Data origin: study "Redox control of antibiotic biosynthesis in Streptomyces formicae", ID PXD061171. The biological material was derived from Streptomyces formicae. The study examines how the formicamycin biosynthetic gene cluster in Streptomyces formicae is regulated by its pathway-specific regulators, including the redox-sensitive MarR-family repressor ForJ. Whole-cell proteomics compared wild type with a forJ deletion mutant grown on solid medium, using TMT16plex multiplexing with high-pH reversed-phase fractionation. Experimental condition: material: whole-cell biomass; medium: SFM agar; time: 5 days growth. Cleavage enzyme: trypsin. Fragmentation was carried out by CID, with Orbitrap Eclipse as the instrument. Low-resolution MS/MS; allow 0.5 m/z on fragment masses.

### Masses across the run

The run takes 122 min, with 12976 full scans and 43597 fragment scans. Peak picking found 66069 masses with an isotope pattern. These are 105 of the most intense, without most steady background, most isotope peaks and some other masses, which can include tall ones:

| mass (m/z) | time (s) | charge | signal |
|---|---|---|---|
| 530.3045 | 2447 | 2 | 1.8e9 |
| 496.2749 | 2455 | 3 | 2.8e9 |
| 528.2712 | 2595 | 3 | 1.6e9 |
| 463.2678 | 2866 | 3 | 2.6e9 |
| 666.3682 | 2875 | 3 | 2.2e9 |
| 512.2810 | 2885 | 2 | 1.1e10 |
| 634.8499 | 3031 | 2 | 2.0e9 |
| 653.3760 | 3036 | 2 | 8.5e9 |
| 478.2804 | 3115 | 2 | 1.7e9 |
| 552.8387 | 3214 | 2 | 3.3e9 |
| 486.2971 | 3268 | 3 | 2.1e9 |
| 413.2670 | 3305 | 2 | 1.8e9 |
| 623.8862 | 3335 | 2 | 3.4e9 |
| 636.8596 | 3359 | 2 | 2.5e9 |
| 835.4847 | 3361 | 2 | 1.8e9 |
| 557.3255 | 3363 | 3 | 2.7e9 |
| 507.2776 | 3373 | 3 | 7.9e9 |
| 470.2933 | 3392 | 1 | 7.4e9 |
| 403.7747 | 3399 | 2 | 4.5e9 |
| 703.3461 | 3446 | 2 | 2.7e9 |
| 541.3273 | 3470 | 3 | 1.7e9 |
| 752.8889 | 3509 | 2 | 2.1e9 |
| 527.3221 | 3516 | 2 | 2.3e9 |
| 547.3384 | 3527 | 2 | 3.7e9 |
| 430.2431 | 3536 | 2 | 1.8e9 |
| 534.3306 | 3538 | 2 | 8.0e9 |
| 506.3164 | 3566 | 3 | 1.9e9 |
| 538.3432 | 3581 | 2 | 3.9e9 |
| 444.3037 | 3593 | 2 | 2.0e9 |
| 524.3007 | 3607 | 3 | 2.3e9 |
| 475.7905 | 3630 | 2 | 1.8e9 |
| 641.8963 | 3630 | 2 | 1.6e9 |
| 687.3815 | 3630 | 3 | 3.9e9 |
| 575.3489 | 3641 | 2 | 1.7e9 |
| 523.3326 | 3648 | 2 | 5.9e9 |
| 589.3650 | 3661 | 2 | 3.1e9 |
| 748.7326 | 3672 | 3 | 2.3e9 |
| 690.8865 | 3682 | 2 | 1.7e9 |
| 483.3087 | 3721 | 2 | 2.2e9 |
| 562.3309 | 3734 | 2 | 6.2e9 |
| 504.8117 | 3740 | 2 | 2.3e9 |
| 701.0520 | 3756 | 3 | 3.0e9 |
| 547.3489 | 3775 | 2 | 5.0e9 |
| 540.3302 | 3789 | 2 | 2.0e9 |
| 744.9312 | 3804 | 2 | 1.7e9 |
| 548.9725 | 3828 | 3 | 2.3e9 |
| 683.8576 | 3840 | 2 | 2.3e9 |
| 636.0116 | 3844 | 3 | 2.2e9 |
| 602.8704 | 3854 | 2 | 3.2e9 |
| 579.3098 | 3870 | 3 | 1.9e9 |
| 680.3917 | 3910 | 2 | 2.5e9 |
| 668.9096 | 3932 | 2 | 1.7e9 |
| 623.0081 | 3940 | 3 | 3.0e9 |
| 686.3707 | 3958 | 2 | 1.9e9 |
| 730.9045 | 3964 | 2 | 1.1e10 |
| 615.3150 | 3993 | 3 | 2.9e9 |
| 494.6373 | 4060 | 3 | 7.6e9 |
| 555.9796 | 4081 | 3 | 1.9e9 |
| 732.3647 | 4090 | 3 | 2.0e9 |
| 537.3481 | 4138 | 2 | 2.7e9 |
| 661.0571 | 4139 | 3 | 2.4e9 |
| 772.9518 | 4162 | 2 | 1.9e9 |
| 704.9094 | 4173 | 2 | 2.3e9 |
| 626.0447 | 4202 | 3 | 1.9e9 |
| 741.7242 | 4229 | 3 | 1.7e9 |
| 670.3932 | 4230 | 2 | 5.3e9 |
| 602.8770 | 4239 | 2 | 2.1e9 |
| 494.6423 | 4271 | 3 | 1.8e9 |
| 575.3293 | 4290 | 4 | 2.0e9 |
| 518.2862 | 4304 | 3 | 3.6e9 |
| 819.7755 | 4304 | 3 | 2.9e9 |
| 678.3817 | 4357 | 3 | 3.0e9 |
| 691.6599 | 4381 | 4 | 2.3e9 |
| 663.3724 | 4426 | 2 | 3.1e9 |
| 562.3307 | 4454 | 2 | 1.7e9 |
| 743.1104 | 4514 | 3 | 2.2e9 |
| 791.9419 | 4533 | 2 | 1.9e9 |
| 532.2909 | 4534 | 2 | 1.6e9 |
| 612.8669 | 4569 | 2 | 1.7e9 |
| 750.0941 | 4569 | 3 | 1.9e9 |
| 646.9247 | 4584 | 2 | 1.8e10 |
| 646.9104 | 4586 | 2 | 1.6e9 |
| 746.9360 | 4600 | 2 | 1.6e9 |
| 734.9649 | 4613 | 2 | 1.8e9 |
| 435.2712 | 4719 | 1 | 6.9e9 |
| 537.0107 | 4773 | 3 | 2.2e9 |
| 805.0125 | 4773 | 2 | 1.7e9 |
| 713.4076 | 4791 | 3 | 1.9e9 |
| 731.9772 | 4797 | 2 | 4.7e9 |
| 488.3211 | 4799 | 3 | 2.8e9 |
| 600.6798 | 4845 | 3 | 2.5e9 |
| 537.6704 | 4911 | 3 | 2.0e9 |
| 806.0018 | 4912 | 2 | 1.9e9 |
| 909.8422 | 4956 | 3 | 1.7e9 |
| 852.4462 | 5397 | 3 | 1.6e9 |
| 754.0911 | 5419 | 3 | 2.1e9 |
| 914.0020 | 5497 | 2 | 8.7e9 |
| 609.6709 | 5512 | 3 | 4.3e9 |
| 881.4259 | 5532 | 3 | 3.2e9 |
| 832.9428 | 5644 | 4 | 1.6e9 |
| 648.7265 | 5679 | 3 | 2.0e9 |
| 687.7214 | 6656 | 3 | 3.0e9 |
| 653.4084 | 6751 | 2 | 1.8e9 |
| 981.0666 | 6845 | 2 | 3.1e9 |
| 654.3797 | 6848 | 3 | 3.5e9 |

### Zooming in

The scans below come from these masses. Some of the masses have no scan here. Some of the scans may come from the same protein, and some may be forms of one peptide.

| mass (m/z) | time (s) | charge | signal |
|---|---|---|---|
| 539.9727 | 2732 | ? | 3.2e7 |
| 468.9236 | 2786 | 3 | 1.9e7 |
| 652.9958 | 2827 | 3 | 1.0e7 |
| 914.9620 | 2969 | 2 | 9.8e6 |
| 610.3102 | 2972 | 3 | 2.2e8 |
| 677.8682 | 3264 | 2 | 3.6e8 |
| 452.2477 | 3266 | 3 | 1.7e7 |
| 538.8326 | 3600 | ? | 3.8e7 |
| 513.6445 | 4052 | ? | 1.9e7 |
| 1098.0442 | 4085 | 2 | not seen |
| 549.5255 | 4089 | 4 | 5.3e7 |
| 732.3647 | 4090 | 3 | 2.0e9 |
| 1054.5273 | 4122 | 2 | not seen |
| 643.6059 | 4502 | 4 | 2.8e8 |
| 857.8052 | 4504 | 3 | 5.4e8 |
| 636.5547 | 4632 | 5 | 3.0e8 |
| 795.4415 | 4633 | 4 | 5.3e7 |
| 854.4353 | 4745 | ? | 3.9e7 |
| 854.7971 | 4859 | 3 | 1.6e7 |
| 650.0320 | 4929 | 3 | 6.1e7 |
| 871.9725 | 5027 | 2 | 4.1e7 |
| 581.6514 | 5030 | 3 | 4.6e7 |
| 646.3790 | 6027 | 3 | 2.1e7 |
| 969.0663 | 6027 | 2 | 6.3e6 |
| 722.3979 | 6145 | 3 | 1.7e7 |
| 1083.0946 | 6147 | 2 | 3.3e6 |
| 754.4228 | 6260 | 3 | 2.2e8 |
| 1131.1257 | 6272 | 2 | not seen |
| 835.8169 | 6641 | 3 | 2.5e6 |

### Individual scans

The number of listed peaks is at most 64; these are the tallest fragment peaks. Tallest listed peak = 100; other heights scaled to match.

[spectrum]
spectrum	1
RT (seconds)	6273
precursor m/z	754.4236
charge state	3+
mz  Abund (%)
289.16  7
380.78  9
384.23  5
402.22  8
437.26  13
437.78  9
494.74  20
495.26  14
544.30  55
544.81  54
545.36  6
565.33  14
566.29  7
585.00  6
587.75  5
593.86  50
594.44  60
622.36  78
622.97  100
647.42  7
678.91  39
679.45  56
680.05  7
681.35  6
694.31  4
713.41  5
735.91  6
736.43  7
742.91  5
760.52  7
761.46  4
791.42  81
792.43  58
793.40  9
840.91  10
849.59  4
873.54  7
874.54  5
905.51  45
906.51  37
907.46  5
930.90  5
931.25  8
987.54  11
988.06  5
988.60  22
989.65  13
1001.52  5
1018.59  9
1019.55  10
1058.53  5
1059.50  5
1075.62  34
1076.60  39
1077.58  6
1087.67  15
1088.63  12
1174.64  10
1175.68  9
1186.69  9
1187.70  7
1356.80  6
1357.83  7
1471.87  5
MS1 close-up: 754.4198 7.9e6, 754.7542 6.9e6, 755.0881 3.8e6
What each peak is:
791.42,y(6)
622.36,b(9)^2
593.86,b(8)^2
905.51,y(7)
678.91,b(10)^2
1075.62,y(9)
988.60,b(6)
494.74,b(6)^2
1087.67,b(7)
565.33,y(4)
989.65,b(6)+i
437.26,b(5)^2
1088.63,b(7)+i
987.54,b(15)^2
1174.64,y(10)
1175.68,y(10)+i
1186.69,b(8)
380.78,b(4)^2
1018.59,y(8)
402.22,y(3)
1187.70,b(8)+i
873.54,b(5)
760.52,b(4)
647.42,b(3)
566.29,y(4)+i
289.16,y(2)
1356.80,b(10)
735.91,b(11)^2
585.00,b(8)-18^2
1001.52,y(8)-17
587.75,y(10)^2
1058.53,y(9)-17
874.54,b(5)+i
384.23,y(3)-18
761.46,b(4)+i
694.31,y(5)
Ranking:
1) (tmtpro)-VQDLLDVVGLNPEYINR 99%

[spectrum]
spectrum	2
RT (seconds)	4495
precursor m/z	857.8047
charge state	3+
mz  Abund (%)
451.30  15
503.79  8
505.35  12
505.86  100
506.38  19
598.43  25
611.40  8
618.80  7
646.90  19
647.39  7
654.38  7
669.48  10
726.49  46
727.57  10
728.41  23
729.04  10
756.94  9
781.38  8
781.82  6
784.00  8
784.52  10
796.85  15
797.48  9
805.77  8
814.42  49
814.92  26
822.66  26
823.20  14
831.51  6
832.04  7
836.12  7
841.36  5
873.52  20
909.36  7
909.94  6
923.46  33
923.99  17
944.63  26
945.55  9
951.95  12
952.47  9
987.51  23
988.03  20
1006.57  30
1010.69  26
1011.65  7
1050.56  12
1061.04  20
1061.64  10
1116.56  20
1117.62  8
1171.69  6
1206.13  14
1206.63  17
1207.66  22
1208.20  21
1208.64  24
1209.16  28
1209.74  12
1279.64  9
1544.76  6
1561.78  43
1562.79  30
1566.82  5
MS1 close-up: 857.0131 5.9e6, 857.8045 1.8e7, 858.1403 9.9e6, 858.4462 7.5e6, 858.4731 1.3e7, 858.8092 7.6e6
What each peak is:
505.86,b(4)^2
814.42,b(10)^2
726.49,y(4)
1561.78,y(12)
923.46,b(12)^2
1562.79,y(12)+i
1010.69,b(4)
944.63,y(6)
598.43,y(2)
728.41,b(8)^2
987.51,b(14)^2
1116.56,y(8)
1061.04,b(15)^2
873.52,y(5)
646.90,b(7)^2
451.30,y(1)
951.95,b(13)^2
727.57,y(4)+i
669.48,y(3)
945.55,y(6)+i
756.94,b(9)^2
1279.64,y(9)
1117.62,y(8)+i
781.38,y(12)^2
611.40,b(6)^2
1011.65,b(4)+i
1544.76,y(12)-17
Ranking:
1) (tmtpro)-K(tmtpro)GTDPNAYGDAFGAFK(tmtpro) 99%

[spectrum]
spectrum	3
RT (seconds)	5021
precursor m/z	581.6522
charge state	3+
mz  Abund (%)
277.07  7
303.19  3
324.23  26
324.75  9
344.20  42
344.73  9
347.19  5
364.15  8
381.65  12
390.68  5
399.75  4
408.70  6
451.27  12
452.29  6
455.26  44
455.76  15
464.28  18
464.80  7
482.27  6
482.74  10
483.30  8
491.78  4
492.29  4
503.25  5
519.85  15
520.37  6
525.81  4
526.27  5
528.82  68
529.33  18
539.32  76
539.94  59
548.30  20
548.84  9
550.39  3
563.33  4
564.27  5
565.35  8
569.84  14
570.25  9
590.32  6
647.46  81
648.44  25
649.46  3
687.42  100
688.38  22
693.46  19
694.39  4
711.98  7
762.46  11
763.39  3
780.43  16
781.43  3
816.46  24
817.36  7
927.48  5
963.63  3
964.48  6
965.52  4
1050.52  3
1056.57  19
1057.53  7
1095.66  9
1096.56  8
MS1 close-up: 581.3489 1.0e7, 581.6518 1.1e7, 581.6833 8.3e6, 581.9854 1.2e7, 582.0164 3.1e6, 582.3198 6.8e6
What each peak is:
687.42,y(6)
528.82,b(6)^2
344.20,y(6)^2
816.46,y(7)
688.38,y(6)+i
693.46,b(3)
1056.57,b(6)
464.28,b(5)^2
780.43,b(4)
519.85,b(6)-18^2
762.46,b(4)-18
482.74,y(8)^2
565.35,b(2)
1057.53,b(6)+i
817.36,y(7)+i
711.98,b(10)-18^2
590.32,y(5)
408.70,y(7)^2
927.48,b(5)
503.25,y(4)
694.39,b(3)+i
525.81,y(9)^2
399.75,y(7)-18^2
1050.52,y(9)
963.63,y(8)
303.19,y(2)
781.43,b(4)+i
Ranking:
1) (tmtpro)-FLQSFEPSSIQR 99%

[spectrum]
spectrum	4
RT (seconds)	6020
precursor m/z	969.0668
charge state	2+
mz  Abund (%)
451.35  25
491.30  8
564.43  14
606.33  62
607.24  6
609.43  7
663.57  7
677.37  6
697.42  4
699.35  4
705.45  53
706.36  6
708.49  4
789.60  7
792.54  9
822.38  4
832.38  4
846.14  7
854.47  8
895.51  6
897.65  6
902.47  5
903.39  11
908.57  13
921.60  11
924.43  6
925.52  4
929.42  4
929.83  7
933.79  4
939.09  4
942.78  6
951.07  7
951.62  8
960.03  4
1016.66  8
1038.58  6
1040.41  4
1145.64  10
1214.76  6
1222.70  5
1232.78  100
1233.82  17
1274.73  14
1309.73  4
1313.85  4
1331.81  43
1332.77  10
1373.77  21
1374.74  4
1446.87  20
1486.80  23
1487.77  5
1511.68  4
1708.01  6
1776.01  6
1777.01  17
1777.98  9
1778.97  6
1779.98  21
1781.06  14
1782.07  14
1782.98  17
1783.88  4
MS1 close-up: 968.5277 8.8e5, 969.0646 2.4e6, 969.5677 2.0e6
What each peak is:
1232.78,y(8)
606.33,b(2)
705.45,b(3)
1331.81,y(9)
451.35,y(1)
1486.80,b(10)
1373.77,b(9)
1446.87,y(10)
1233.82,y(8)+i
564.43,y(2)
1274.73,b(8)
921.60,y(5)
903.39,b(5)
1145.64,b(7)
1332.77,y(9)+i
792.54,y(4)
491.30,b(1)
1016.66,b(6) or y(6)-18
663.57,y(3)
706.36,b(3)+i
677.37,a(3)
607.24,b(2)+i
1214.76,y(8)-18
1487.77,b(10)+i
960.03,precursor-18^2
1313.85,y(9)-18
1374.74,b(9)+i
Ranking:
1) (tmtpro)-WDVPTLEEVLK(tmtpro) 99%

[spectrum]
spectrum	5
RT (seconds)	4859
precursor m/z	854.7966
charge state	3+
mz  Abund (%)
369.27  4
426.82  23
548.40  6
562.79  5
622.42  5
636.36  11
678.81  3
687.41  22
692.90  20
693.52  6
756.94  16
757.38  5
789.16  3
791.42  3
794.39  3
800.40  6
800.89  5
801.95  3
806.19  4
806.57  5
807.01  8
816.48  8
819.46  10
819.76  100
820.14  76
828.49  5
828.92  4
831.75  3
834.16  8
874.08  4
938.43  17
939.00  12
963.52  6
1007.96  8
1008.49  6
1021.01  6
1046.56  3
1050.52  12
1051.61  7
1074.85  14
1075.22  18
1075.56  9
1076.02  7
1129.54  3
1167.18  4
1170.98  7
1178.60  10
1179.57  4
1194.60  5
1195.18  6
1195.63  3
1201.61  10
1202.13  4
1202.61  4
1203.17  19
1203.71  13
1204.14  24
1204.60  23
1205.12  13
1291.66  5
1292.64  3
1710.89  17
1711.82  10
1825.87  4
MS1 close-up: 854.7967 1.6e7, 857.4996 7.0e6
Against scan 3, this peptide measures about 819.43 Da heavier. Shared peaks include that scan's y(6), y(7), y(8) and y(9). Moved by the same mass, divided by the ion's charge: that scan's b(5)^2 to 874.08 (b(10)^2 here), b(6)^2 to 938.43 (b(11)^2 here).
What each peak is:
426.82,b(2)^2
687.41,y(6)
692.90,b(7)^2
938.43,b(11)^2
1710.89,y(15)
756.94,b(8)^2
1050.52,y(9)
636.36,b(6)^2
1711.82,y(15)+i
1178.60,y(10)
816.48,y(7)
1051.61,y(9)+i
963.52,y(8)
800.40,b(9)^2
1194.60,b(16)^2
1291.66,y(11)
562.79,b(5)^2
369.27,b(1)^2
1179.57,y(10)+i
874.08,b(10)^2
1825.87,y(16)
1292.64,y(11)+i
791.42,b(9)-18^2
Ranking:
1) (tmtpro)-K(tmtpro)N(deam)SANFLQSFEPSSIQR 98%

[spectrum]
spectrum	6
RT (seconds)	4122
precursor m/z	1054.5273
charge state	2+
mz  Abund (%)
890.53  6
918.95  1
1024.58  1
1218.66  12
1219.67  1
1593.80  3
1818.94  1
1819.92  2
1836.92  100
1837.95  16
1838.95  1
What each peak is:
1836.92,b(14)
1837.95,b(14)+i
1218.66,b(8)
890.53,y(8)
1593.80,b(11)
1819.92,b(14)-17
1818.94,b(14)-18
1219.67,b(8)+i
Ranking:
1) (tmtpro)-SANSRPWDFVEAGDPR 60%

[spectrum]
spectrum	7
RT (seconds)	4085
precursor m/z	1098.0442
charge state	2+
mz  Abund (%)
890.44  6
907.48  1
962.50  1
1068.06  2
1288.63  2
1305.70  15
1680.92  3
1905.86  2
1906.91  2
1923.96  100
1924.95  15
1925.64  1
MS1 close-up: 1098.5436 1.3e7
What each peak is:
1923.96,b(15)
1924.95,b(15)+i
1305.70,b(9)
1680.92,b(12)
1906.91,b(15)-17
1905.86,b(15)-18
907.48,b(6)
Ranking:
1) (tmtpro)-SSANSRPWDFVEAGDPR 90%

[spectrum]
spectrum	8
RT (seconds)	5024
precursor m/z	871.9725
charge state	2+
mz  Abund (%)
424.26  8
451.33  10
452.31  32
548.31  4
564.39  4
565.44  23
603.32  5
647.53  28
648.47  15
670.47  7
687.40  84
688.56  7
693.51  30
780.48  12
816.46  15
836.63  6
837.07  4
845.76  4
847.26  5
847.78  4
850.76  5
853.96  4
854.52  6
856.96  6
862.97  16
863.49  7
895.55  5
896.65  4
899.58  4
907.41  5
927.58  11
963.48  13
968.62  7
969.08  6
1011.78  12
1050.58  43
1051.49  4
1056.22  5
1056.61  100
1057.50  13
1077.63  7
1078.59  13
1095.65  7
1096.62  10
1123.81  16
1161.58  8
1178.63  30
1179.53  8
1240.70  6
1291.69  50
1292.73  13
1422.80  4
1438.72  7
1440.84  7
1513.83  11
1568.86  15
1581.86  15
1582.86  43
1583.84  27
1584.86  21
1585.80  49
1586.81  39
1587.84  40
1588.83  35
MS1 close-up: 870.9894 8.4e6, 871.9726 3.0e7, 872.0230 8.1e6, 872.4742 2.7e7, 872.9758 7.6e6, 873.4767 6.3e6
The same neutral mass as scan 3, in a different charge state and at about the same time. Recurring here: scan 3's b(3), b(4), b(5), b(6), y(6), y(7), y(8) and y(9).
What each peak is:
1056.61,b(6)
687.40,y(6)
1291.69,y(11)
1050.58,y(9)
452.31,b(1)
693.51,b(3)
1178.63,y(10)
565.44,b(2)
862.97,precursor-18^2
816.46,y(7)
1568.86,b(11)
963.48,y(8)
1057.50,b(6)+i
1292.73,y(11)+i
780.48,b(4)
927.58,b(5)
424.26,a(1)
1161.58,y(10)-17
1179.53,y(10)+i
670.47,y(6)-17
1440.84,b(10)
688.56,y(6)+i
1240.70,b(8)
1051.49,y(9)+i
1422.80,b(10)-18
899.58,a(5)
Ranking:
1) (tmtpro)-FLQSFEPSSIQR 99%

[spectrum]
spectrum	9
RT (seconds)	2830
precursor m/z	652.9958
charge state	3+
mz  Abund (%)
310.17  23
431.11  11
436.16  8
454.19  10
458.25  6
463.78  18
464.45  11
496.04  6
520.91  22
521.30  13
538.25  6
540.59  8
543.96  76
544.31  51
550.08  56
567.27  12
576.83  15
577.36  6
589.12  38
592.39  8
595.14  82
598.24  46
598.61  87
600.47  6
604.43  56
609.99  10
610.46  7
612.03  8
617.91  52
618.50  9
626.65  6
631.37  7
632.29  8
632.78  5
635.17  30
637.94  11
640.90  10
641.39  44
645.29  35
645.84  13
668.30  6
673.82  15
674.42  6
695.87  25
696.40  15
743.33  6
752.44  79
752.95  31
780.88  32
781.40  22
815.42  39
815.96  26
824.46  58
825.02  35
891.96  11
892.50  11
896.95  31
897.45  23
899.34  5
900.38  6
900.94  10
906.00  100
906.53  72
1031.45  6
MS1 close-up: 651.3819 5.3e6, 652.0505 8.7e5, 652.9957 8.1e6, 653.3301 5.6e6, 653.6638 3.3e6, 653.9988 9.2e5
What each peak is:
906.00,b(14)^2
752.44,b(11)^2
824.46,b(13)^2
550.08,b(13)^3 or b(3)
604.43,b(14)^3
645.29,b(9)^2
780.88,b(12)^2
310.17,y(2)
463.78,b(6)^2
576.83,b(8)^2
521.30,b(12)^3
567.27,y(5)
454.19,y(4)
436.16,y(4)-18
1031.45,y(9)
668.30,y(6)
Ranking:
1) (tmtpro)-GTSGYRPEHTLGSYQ 99%

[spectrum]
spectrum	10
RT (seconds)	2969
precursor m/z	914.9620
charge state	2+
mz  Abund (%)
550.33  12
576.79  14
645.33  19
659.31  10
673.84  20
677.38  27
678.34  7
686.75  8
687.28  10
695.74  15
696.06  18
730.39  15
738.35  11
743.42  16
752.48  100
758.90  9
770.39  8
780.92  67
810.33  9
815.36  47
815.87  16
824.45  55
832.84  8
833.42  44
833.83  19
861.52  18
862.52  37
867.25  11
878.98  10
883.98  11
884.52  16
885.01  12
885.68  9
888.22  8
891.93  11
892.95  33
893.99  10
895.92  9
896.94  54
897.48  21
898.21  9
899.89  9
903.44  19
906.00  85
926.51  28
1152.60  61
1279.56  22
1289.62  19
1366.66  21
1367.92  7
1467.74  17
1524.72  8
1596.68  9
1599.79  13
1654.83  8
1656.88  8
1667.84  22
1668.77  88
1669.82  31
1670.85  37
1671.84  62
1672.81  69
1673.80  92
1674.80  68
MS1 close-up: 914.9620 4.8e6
Against scan 9, the neutral mass is about 128.06 Da lighter. Recurring here: that scan's b(8)^2, b(9)^2, b(12)^2 and b(13)^2. Shifted by that mass: that scan's y(9) to 903.44 (y(8) here).
What each peak is:
752.48,b(5)-18 or b(11)^2
906.00,precursor-18^2
780.92,b(12)^2
1152.60,b(8)
824.45,b(13)^2
926.51,b(6)
677.38,y(6)
1279.56,y(11)
1366.66,y(12)
903.44,y(8)
1289.62,b(9)
645.33,b(9)^2
696.06,b(10)^2
1467.74,y(13)
576.79,b(8)^2
550.33,b(3)
659.31,y(6)-18
770.39,b(5)
678.34,y(6)+i
Ranking:
1) (tmtpro)-GTSGYRPEHTLGSY 99%

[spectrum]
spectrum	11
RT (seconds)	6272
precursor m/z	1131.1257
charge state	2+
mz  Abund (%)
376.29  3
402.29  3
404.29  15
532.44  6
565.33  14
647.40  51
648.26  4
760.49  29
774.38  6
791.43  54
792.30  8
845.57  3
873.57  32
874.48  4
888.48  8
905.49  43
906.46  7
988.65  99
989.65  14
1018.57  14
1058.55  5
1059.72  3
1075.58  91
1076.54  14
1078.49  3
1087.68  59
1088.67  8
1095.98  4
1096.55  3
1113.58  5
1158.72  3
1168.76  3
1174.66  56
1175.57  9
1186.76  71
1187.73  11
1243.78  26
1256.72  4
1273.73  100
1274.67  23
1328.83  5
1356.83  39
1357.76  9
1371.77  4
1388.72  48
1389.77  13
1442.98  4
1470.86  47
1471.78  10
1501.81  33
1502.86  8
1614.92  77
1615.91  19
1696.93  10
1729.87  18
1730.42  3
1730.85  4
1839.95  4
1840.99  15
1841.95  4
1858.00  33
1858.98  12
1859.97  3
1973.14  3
The same neutral mass as scan 1, at another charge and at about the same time. Recurring here: scan 1's b(10), y(3), y(4), y(6), y(7), y(8), y(9) and y(10).
What each peak is:
1273.73,y(11)
988.65,b(6)
1075.58,y(9)
1614.92,y(14)
1186.76,b(8)
1087.68,b(7)
1174.66,y(10)
791.43,y(6)
647.40,b(3)
1388.72,y(12)
1470.86,b(11)
905.49,y(7)
1356.83,b(10)
1858.00,y(16)
1501.81,y(13)
873.57,b(5)
760.49,b(4)
1243.78,b(9)
1274.67,y(11)+i
1615.91,y(14)+i
1729.87,y(15)
1840.99,y(16)-17
404.29,b(1)
1018.57,y(8)
1076.54,y(9)+i
989.65,b(6)+i
565.33,y(4)
1389.77,y(12)+i
1858.98,y(16)+i
1187.73,b(8)+i
1471.78,b(11)+i
1696.93,b(13)
1175.57,y(10)+i
1357.76,b(10)+i
792.30,y(6)+i
1502.86,y(13)+i
888.48,y(7)-17
1088.67,b(7)+i
906.46,y(7)+i
532.44,b(2)
774.38,y(6)-17
1328.83,a(10)
1058.55,y(9)-17
1839.95,y(16)-18
1442.98,a(11)
648.26,b(3)+i
1371.77,y(12)-17
874.48,b(5)+i
1256.72,y(11)-17
845.57,a(5)
1158.72,a(8)
376.29,a(1)
1168.76,b(8)-18
402.29,y(3)
1973.14,b(15)
Ranking:
1) (tmtpro)-VQDLLDVVGLNPEYINR 99%

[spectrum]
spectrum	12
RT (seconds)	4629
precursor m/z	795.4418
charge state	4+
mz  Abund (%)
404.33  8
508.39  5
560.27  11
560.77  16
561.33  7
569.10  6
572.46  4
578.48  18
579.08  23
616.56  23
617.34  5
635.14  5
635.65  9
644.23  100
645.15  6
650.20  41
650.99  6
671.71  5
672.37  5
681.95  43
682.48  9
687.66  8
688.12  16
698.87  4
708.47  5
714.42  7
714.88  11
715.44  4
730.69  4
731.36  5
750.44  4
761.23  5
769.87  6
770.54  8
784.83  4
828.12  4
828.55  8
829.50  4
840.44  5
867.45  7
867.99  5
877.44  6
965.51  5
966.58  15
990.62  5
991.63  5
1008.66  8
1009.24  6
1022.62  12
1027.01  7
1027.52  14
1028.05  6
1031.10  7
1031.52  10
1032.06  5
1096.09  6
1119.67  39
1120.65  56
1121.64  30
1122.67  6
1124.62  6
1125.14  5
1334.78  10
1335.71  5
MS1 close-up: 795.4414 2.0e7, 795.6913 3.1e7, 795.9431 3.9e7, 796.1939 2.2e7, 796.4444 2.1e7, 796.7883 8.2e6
What each peak is:
1119.67,y(10)
578.48,b(14)^3
1022.62,y(9)
560.27,y(10)^2
714.88,b(11)^2 or y(13)-18^2
682.48,y(6)-17
687.66,b(17)^3
770.54,b(5)
828.55,y(7)
404.33,b(1)
990.62,b(7)
829.50,y(7)+i
828.12,y(15)^2
572.46,b(3)
Ranking:
1) (tmtpro)-VPAVVYGHGNEPAHITLPGHELNLALR 99%

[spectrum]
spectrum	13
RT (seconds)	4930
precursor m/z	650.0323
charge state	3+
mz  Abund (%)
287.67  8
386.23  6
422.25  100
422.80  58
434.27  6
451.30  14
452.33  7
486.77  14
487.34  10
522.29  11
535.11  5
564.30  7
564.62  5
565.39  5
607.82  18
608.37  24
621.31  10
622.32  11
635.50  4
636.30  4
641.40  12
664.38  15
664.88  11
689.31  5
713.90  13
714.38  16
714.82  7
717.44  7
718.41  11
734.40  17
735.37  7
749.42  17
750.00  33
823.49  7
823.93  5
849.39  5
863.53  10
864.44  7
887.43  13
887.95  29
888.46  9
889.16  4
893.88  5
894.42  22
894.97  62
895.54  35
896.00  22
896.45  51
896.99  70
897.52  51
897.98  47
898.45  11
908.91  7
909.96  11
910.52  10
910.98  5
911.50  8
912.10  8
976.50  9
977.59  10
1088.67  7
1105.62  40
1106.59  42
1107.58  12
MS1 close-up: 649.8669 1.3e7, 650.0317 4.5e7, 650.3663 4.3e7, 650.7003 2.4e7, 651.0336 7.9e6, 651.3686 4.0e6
What each peak is:
422.25,b(5)^2
1105.62,y(9)
887.95,b(13)^2
607.82,b(8)^2
749.42,b(11)^2
734.40,y(6)
714.38,b(10)^2
664.38,b(9)^2
486.77,b(6)^2
451.30,y(3)
522.29,y(4)
863.53,y(7)
621.31,y(5)
976.50,y(8)
287.67,b(2)^2
735.37,y(6)+i
864.44,y(7)+i
1088.67,y(9)-17
717.44,y(6)-17
434.27,y(3)-17
Ranking:
1) (tmtpro)-LRGPDELEIVAFER 99%

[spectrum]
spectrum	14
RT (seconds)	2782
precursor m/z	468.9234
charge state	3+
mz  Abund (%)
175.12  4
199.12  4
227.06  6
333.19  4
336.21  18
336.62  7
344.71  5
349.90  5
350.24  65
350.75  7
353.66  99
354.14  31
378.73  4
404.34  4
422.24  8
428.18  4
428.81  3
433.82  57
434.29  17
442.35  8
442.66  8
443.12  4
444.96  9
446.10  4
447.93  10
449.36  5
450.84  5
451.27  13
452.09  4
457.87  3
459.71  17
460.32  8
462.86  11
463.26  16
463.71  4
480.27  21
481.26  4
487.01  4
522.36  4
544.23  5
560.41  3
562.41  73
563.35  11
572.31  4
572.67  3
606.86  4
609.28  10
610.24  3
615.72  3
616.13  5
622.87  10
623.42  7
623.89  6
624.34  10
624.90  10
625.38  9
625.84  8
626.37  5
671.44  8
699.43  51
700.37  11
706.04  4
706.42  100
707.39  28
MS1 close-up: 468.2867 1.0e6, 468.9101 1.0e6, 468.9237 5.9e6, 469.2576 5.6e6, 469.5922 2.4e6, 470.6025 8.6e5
What each peak is:
706.42,y(6)
353.66,y(6)^2
562.41,b(3)
350.24,b(4)^2
699.43,b(4)
707.39,y(6)+i
480.27,y(4)
563.35,b(3)+i
700.37,b(4)+i
609.28,y(5)
671.44,a(4)
422.24,y(7)^2
481.26,y(4)+i
175.12,y(1)
572.31,b(8)^2
333.19,y(3)
404.34,b(1)
457.87,y(8)^2
610.24,y(5)+i
Ranking:
1) (tmtpro)-VSAHPEFASR 99%

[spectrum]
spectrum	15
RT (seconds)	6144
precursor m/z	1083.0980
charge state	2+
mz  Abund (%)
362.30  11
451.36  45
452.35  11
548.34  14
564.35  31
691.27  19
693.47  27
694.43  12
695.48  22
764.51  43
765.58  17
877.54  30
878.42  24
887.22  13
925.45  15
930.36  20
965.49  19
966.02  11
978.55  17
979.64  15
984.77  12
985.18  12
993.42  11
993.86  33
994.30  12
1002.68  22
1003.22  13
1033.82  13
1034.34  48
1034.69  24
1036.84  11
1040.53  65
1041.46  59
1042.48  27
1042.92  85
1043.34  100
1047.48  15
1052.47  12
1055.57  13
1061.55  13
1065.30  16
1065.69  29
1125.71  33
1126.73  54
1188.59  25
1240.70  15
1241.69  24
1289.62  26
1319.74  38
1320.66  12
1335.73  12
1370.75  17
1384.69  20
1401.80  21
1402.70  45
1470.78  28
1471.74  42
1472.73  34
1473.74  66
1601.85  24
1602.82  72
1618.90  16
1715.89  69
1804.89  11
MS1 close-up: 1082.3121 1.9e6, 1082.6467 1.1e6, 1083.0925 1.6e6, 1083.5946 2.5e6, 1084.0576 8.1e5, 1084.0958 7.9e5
What each peak is:
1040.53,b(6)
451.36,y(1)
764.51,y(4)
1125.71,y(7)
564.35,y(2)
877.54,y(5)
1470.78,y(10)
693.47,y(3)
1601.85,b(11)
695.48,b(3)
1401.80,b(9)
765.58,y(4)+i
978.55,y(6)
1240.70,y(8)
925.45,b(5)
548.34,b(2)
694.43,y(3)+i
452.35,y(1)+i
362.30,b(1)
Ranking:
1) (tmtpro)-GWFTEDFTLAELK(tmtpro) 90%

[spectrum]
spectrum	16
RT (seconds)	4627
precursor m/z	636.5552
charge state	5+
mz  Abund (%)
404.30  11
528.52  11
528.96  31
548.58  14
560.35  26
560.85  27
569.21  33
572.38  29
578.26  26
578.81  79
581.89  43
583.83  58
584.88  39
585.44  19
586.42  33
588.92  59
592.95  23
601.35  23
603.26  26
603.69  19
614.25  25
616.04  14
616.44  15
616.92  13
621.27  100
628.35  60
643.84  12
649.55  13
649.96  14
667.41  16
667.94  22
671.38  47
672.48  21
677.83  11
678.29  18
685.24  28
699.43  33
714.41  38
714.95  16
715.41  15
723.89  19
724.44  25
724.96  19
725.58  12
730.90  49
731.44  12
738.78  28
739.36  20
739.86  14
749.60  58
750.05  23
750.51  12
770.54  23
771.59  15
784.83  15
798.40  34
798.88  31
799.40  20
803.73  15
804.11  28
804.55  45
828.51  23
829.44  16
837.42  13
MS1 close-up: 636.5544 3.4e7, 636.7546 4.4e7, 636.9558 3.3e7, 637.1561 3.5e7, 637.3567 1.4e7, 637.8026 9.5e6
Same neutral mass as scan 12, in a different charge state and at about the same time. Shared peaks include scan 12's b(1), b(3), b(5) and y(7).
What each peak is:
749.60,y(21)^3
671.38,b(4)
714.41,b(11)^2
798.40,b(13)^2
699.43,y(6)
586.42,y(5)
528.96,y(14)^3
572.38,b(3)
828.51,y(7)
770.54,b(5)
672.48,b(4)+i
723.89,y(13)^2
829.44,y(7)+i
771.59,b(5)+i
649.96,b(10)^2 or b(16)^3
404.30,b(1)
Ranking:
1) (tmtpro)-VPAVVYGHGNEPAHITLPGHELNLALR 99%

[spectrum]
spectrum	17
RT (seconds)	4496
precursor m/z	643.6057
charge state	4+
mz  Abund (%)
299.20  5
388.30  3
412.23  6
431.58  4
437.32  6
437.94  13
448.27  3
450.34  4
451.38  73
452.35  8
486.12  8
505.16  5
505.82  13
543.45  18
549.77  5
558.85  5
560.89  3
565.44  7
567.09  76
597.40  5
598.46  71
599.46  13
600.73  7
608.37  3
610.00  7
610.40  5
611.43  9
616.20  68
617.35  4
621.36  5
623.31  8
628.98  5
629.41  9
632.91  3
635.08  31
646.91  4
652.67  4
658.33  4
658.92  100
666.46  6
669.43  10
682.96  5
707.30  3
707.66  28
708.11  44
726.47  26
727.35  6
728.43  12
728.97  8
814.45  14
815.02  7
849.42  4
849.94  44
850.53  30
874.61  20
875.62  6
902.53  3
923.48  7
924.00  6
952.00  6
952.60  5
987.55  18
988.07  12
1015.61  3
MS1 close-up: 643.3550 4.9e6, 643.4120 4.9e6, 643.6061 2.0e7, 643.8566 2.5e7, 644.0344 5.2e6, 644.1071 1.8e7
Same neutral mass as scan 2, at another charge and at about the same time. Shared peaks include scan 2's b(10)^2, b(12)^2, b(13)^2, b(14)^2, y(1), y(2), y(3) and y(4).
What each peak is:
451.38,y(1)
598.46,y(2)
849.94,b(11)^2
726.47,y(4)
987.55,b(14)^2
814.45,b(10)^2
505.82,b(4)^2
599.46,y(2)+i
728.43,b(8)^2
669.43,y(3)
611.43,b(6)^2
452.35,y(1)+i
923.48,b(12)^2
952.00,b(13)^2
727.35,y(4)+i
558.85,y(8)^2
Ranking:
1) (tmtpro)-K(tmtpro)GTDPNAYGDAFGAFK(tmtpro) 99%

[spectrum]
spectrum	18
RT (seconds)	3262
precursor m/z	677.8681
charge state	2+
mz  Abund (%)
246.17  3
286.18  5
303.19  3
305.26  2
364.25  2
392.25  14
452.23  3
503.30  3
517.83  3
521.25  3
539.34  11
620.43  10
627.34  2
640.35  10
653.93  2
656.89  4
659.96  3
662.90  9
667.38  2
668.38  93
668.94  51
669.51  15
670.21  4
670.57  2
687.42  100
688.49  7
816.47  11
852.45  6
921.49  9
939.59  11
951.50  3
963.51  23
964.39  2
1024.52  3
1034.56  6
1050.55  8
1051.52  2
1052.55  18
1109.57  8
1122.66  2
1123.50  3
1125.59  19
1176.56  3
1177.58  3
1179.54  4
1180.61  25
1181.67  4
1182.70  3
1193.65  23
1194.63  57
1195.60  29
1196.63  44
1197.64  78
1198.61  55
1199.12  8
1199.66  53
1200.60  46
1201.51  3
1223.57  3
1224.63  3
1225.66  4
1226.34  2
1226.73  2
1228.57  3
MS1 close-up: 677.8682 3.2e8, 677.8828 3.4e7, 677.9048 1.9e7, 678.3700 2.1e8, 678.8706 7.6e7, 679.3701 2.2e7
Against scan 8, this peptide measures about 388.21 Da lighter. Recurring here: scan 8's y(6), y(7) and y(8). Moved by the same mass: scan 8's b(4) to 392.25 (b(1) here), b(5) to 539.34 (b(2) here), b(6) to 668.38 (b(3) here), b(8) to 852.45 (b(5) here), b(10) to 1052.55 (b(7) here).
What each peak is:
687.42,y(6)
668.38,b(3)
668.94,precursor-18^2
1180.61,b(8)
963.51,y(8)
1052.55,b(7)
392.25,b(1)
539.34,b(2)
939.59,b(6)
816.47,y(7)
640.35,a(3)
921.49,b(6)-18
688.49,y(6)+i
1034.56,b(7)-18
852.45,b(5)
286.18,y(2)-17
1181.67,b(8)+i
303.19,y(2)
521.25,b(2)-18
503.30,y(4)
964.39,y(8)+i
364.25,a(1)
Ranking:
1) (tmtpro)-SFEPSSIQR 99%

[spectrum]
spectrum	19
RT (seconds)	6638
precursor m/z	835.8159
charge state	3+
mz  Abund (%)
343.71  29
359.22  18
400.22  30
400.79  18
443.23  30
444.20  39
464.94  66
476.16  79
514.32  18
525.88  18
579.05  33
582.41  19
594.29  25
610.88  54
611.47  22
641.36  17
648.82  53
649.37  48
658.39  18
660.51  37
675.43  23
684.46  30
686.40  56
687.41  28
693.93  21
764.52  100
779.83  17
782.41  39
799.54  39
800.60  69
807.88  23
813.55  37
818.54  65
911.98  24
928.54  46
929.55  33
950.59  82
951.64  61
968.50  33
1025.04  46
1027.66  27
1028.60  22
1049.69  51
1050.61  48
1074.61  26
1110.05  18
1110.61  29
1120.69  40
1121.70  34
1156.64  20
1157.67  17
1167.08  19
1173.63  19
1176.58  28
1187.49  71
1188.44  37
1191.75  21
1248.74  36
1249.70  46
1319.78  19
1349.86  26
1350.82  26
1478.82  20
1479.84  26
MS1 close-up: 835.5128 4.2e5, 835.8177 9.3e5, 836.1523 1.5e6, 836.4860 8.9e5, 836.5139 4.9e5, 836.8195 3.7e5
What each peak is:
950.59,y(8)
476.16,b(2) or y(8)^2
951.64,y(8)+i
686.40,b(4)
648.82,b(10)-18^2
1049.69,y(9)
928.54,b(6)
1025.04,b(17)^2
1120.69,y(10)
799.54,b(5)
813.55,y(7)
1248.74,y(12)
1121.70,y(10)+i
968.50,b(16)^2
929.55,b(6)+i
684.46,y(6)
400.22,b(5)^2
343.71,b(4)^2
687.41,b(4)+i
1027.66,b(7)
1349.86,y(13)
1350.82,y(13)+i
911.98,b(15)^2
675.43,y(13)^2
1028.60,b(7)+i
1191.75,y(11)
1478.82,y(14)
1156.64,b(8)
359.22,y(3)
1110.05,b(19)^2
514.32,b(7)^2
1157.67,b(8)+i
Ranking:
1) (tmtpro)-GNPLLEVETGAAVHELLVALR 99%

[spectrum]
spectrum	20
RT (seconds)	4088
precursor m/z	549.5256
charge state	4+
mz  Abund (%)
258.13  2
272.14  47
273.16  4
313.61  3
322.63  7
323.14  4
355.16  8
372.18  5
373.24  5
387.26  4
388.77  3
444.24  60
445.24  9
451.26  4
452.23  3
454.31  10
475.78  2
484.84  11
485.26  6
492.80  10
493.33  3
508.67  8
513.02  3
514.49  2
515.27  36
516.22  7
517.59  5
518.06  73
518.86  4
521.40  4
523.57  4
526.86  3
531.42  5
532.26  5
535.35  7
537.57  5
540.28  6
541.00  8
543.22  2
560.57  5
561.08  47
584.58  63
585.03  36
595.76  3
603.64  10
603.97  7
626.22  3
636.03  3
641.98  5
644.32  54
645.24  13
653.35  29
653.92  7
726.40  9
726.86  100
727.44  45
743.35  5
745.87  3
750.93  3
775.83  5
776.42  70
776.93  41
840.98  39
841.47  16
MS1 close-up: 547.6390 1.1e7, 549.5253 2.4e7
What each peak is:
726.86,b(10)^2
776.42,b(11)^2
444.24,y(4)
644.32,y(6)
272.14,y(2)
840.98,b(12)^2
515.27,y(5)
653.35,b(9)^2
645.24,y(6)+i
454.31,b(6)^2
445.24,y(4)+i
726.40,y(7)-17
516.22,y(5)+i
743.35,y(7)
451.26,a(2)
387.26,y(3)
Ranking:
1) (tmtpro)-SSANSRPWDFVEAGDPR 99%

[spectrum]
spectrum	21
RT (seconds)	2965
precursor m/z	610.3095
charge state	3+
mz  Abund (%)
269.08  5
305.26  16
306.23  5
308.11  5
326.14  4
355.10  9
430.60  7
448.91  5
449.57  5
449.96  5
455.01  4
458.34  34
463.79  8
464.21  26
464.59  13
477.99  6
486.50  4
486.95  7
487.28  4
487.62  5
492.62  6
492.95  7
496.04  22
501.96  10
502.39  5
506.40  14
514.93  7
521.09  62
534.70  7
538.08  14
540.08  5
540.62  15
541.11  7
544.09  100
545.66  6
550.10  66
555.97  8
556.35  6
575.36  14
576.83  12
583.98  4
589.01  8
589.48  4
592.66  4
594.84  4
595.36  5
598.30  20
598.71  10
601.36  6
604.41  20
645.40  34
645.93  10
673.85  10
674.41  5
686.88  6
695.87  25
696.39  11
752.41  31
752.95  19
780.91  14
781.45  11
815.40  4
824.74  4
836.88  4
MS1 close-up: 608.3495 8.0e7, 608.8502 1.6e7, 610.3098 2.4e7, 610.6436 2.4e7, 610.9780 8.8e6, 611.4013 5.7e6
Same neutral mass as scan 10, in a different charge state and at about the same time. The peaks in common include scan 10's b(8)^2, b(9)^2, b(10)^2 and b(12)^2.
What each peak is:
550.10,b(13)^3 or b(3)
521.09,b(12)^3
645.40,b(9)^2
752.41,b(11)^2
695.87,b(10)^2
604.41,precursor-18^3
780.91,b(12)^2
464.59,b(10)^3
576.83,b(8)^2
463.79,b(6)^2
308.11,y(3)-18
269.08,y(2)
326.14,y(3)
Ranking:
1) (tmtpro)-GTSGYRPEHTLGSY 99%

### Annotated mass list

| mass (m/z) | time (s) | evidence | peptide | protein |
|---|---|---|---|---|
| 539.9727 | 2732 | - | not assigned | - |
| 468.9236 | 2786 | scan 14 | (tmtpro)-VSAHPEFASR | glycerophosphodiester phosphodiesterase (A0A291Q3N0) |
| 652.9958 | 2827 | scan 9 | (tmtpro)-GTSGYRPEHTLGSYQ | glycerophosphodiester phosphodiesterase (A0A291Q3N0) |
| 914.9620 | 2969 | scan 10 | (tmtpro)-GTSGYRPEHTLGSY | glycerophosphodiester phosphodiesterase (A0A291Q3N0) |
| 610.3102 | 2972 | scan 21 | (tmtpro)-GTSGYRPEHTLGSY | glycerophosphodiester phosphodiesterase (A0A291Q3N0) |
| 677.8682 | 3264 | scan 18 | (tmtpro)-SFEPSSIQR | glycerophosphodiester phosphodiesterase (A0A291Q3N0) |
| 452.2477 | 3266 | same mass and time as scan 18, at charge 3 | (tmtpro)-SFEPSSIQR | glycerophosphodiester phosphodiesterase (A0A291Q3N0) |
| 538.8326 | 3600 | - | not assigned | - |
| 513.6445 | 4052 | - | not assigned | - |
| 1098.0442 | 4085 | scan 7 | (tmtpro)-SSANSRPWDFVEAGDPR | glycerophosphodiester phosphodiesterase (A0A291Q3N0) |
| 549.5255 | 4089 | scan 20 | (tmtpro)-SSANSRPWDFVEAGDPR | glycerophosphodiester phosphodiesterase (A0A291Q3N0) |
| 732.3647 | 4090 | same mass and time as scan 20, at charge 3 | (tmtpro)-SSANSRPWDFVEAGDPR | glycerophosphodiester phosphodiesterase (A0A291Q3N0) |
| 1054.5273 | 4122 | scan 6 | (tmtpro)-SANSRPWDFVEAGDPR (uncertain) | glycerophosphodiester phosphodiesterase (A0A291Q3N0), if the peptide is right |
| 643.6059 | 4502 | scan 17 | (tmtpro)-K(tmtpro)GTDPNAYGDAFGAFK(tmtpro) | glycerophosphodiester phosphodiesterase (A0A291Q3N0) |
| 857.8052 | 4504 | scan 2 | (tmtpro)-K(tmtpro)GTDPNAYGDAFGAFK(tmtpro) | glycerophosphodiester phosphodiesterase (A0A291Q3N0) |
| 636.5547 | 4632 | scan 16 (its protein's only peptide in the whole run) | (tmtpro)-VPAVVYGHGNEPAHITLPGHELNLALR | rplY (rests on one peptide) |
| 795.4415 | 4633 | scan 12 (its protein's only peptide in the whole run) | (tmtpro)-VPAVVYGHGNEPAHITLPGHELNLALR | rplY (rests on one peptide) |
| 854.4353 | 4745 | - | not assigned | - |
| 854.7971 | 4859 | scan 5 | (tmtpro)-K(tmtpro)N(deam)SANFLQSFEPSSIQR | glycerophosphodiester phosphodiesterase (A0A291Q3N0) |
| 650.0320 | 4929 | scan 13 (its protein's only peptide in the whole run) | (tmtpro)-LRGPDELEIVAFER | FAD-dependent oxidoreductase (A0ABY3WH63) (rests on one peptide) |
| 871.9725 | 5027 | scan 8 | (tmtpro)-FLQSFEPSSIQR | glycerophosphodiester phosphodiesterase (A0A291Q3N0) |
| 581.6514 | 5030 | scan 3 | (tmtpro)-FLQSFEPSSIQR | glycerophosphodiester phosphodiesterase (A0A291Q3N0) |
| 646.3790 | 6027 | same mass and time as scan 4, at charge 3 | (tmtpro)-WDVPTLEEVLK(tmtpro) | glycerophosphodiester phosphodiesterase (A0A291Q3N0) |
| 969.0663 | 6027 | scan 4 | (tmtpro)-WDVPTLEEVLK(tmtpro) | glycerophosphodiester phosphodiesterase (A0A291Q3N0) |
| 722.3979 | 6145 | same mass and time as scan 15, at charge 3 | (tmtpro)-GWFTEDFTLAELK(tmtpro) | glycerophosphodiester phosphodiesterase (A0A291Q3N0) |
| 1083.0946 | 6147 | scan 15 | (tmtpro)-GWFTEDFTLAELK(tmtpro) | glycerophosphodiester phosphodiesterase (A0A291Q3N0) |
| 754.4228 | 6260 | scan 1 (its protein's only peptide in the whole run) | (tmtpro)-VQDLLDVVGLNPEYINR | Oligopeptide transport ATP-binding protein OppF (A0A291QFJ7) (rests on one peptide) |
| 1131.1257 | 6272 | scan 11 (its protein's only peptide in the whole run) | (tmtpro)-VQDLLDVVGLNPEYINR | Oligopeptide transport ATP-binding protein OppF (A0A291QFJ7) (rests on one peptide) |
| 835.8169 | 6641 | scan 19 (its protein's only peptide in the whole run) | (tmtpro)-GNPLLEVETGAAVHELLVALR | Transcriptional regulator, AraC family (A0A291Q5L0) (rests on one peptide) |

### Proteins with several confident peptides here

- Scans 2, 3, 4, 5, 7, 8, 9, 10, 14, 15, 17, 18, 20 and 21: 10 peptides of glycerophosphodiester phosphodiesterase (KY5_1352c, A0A291Q3N0). These scans cover residues 68-82, 118-127, 140-152, 174-184, 232-248, 262-278 and 350-365 of its 393 residues. Scan 6 may belong here too.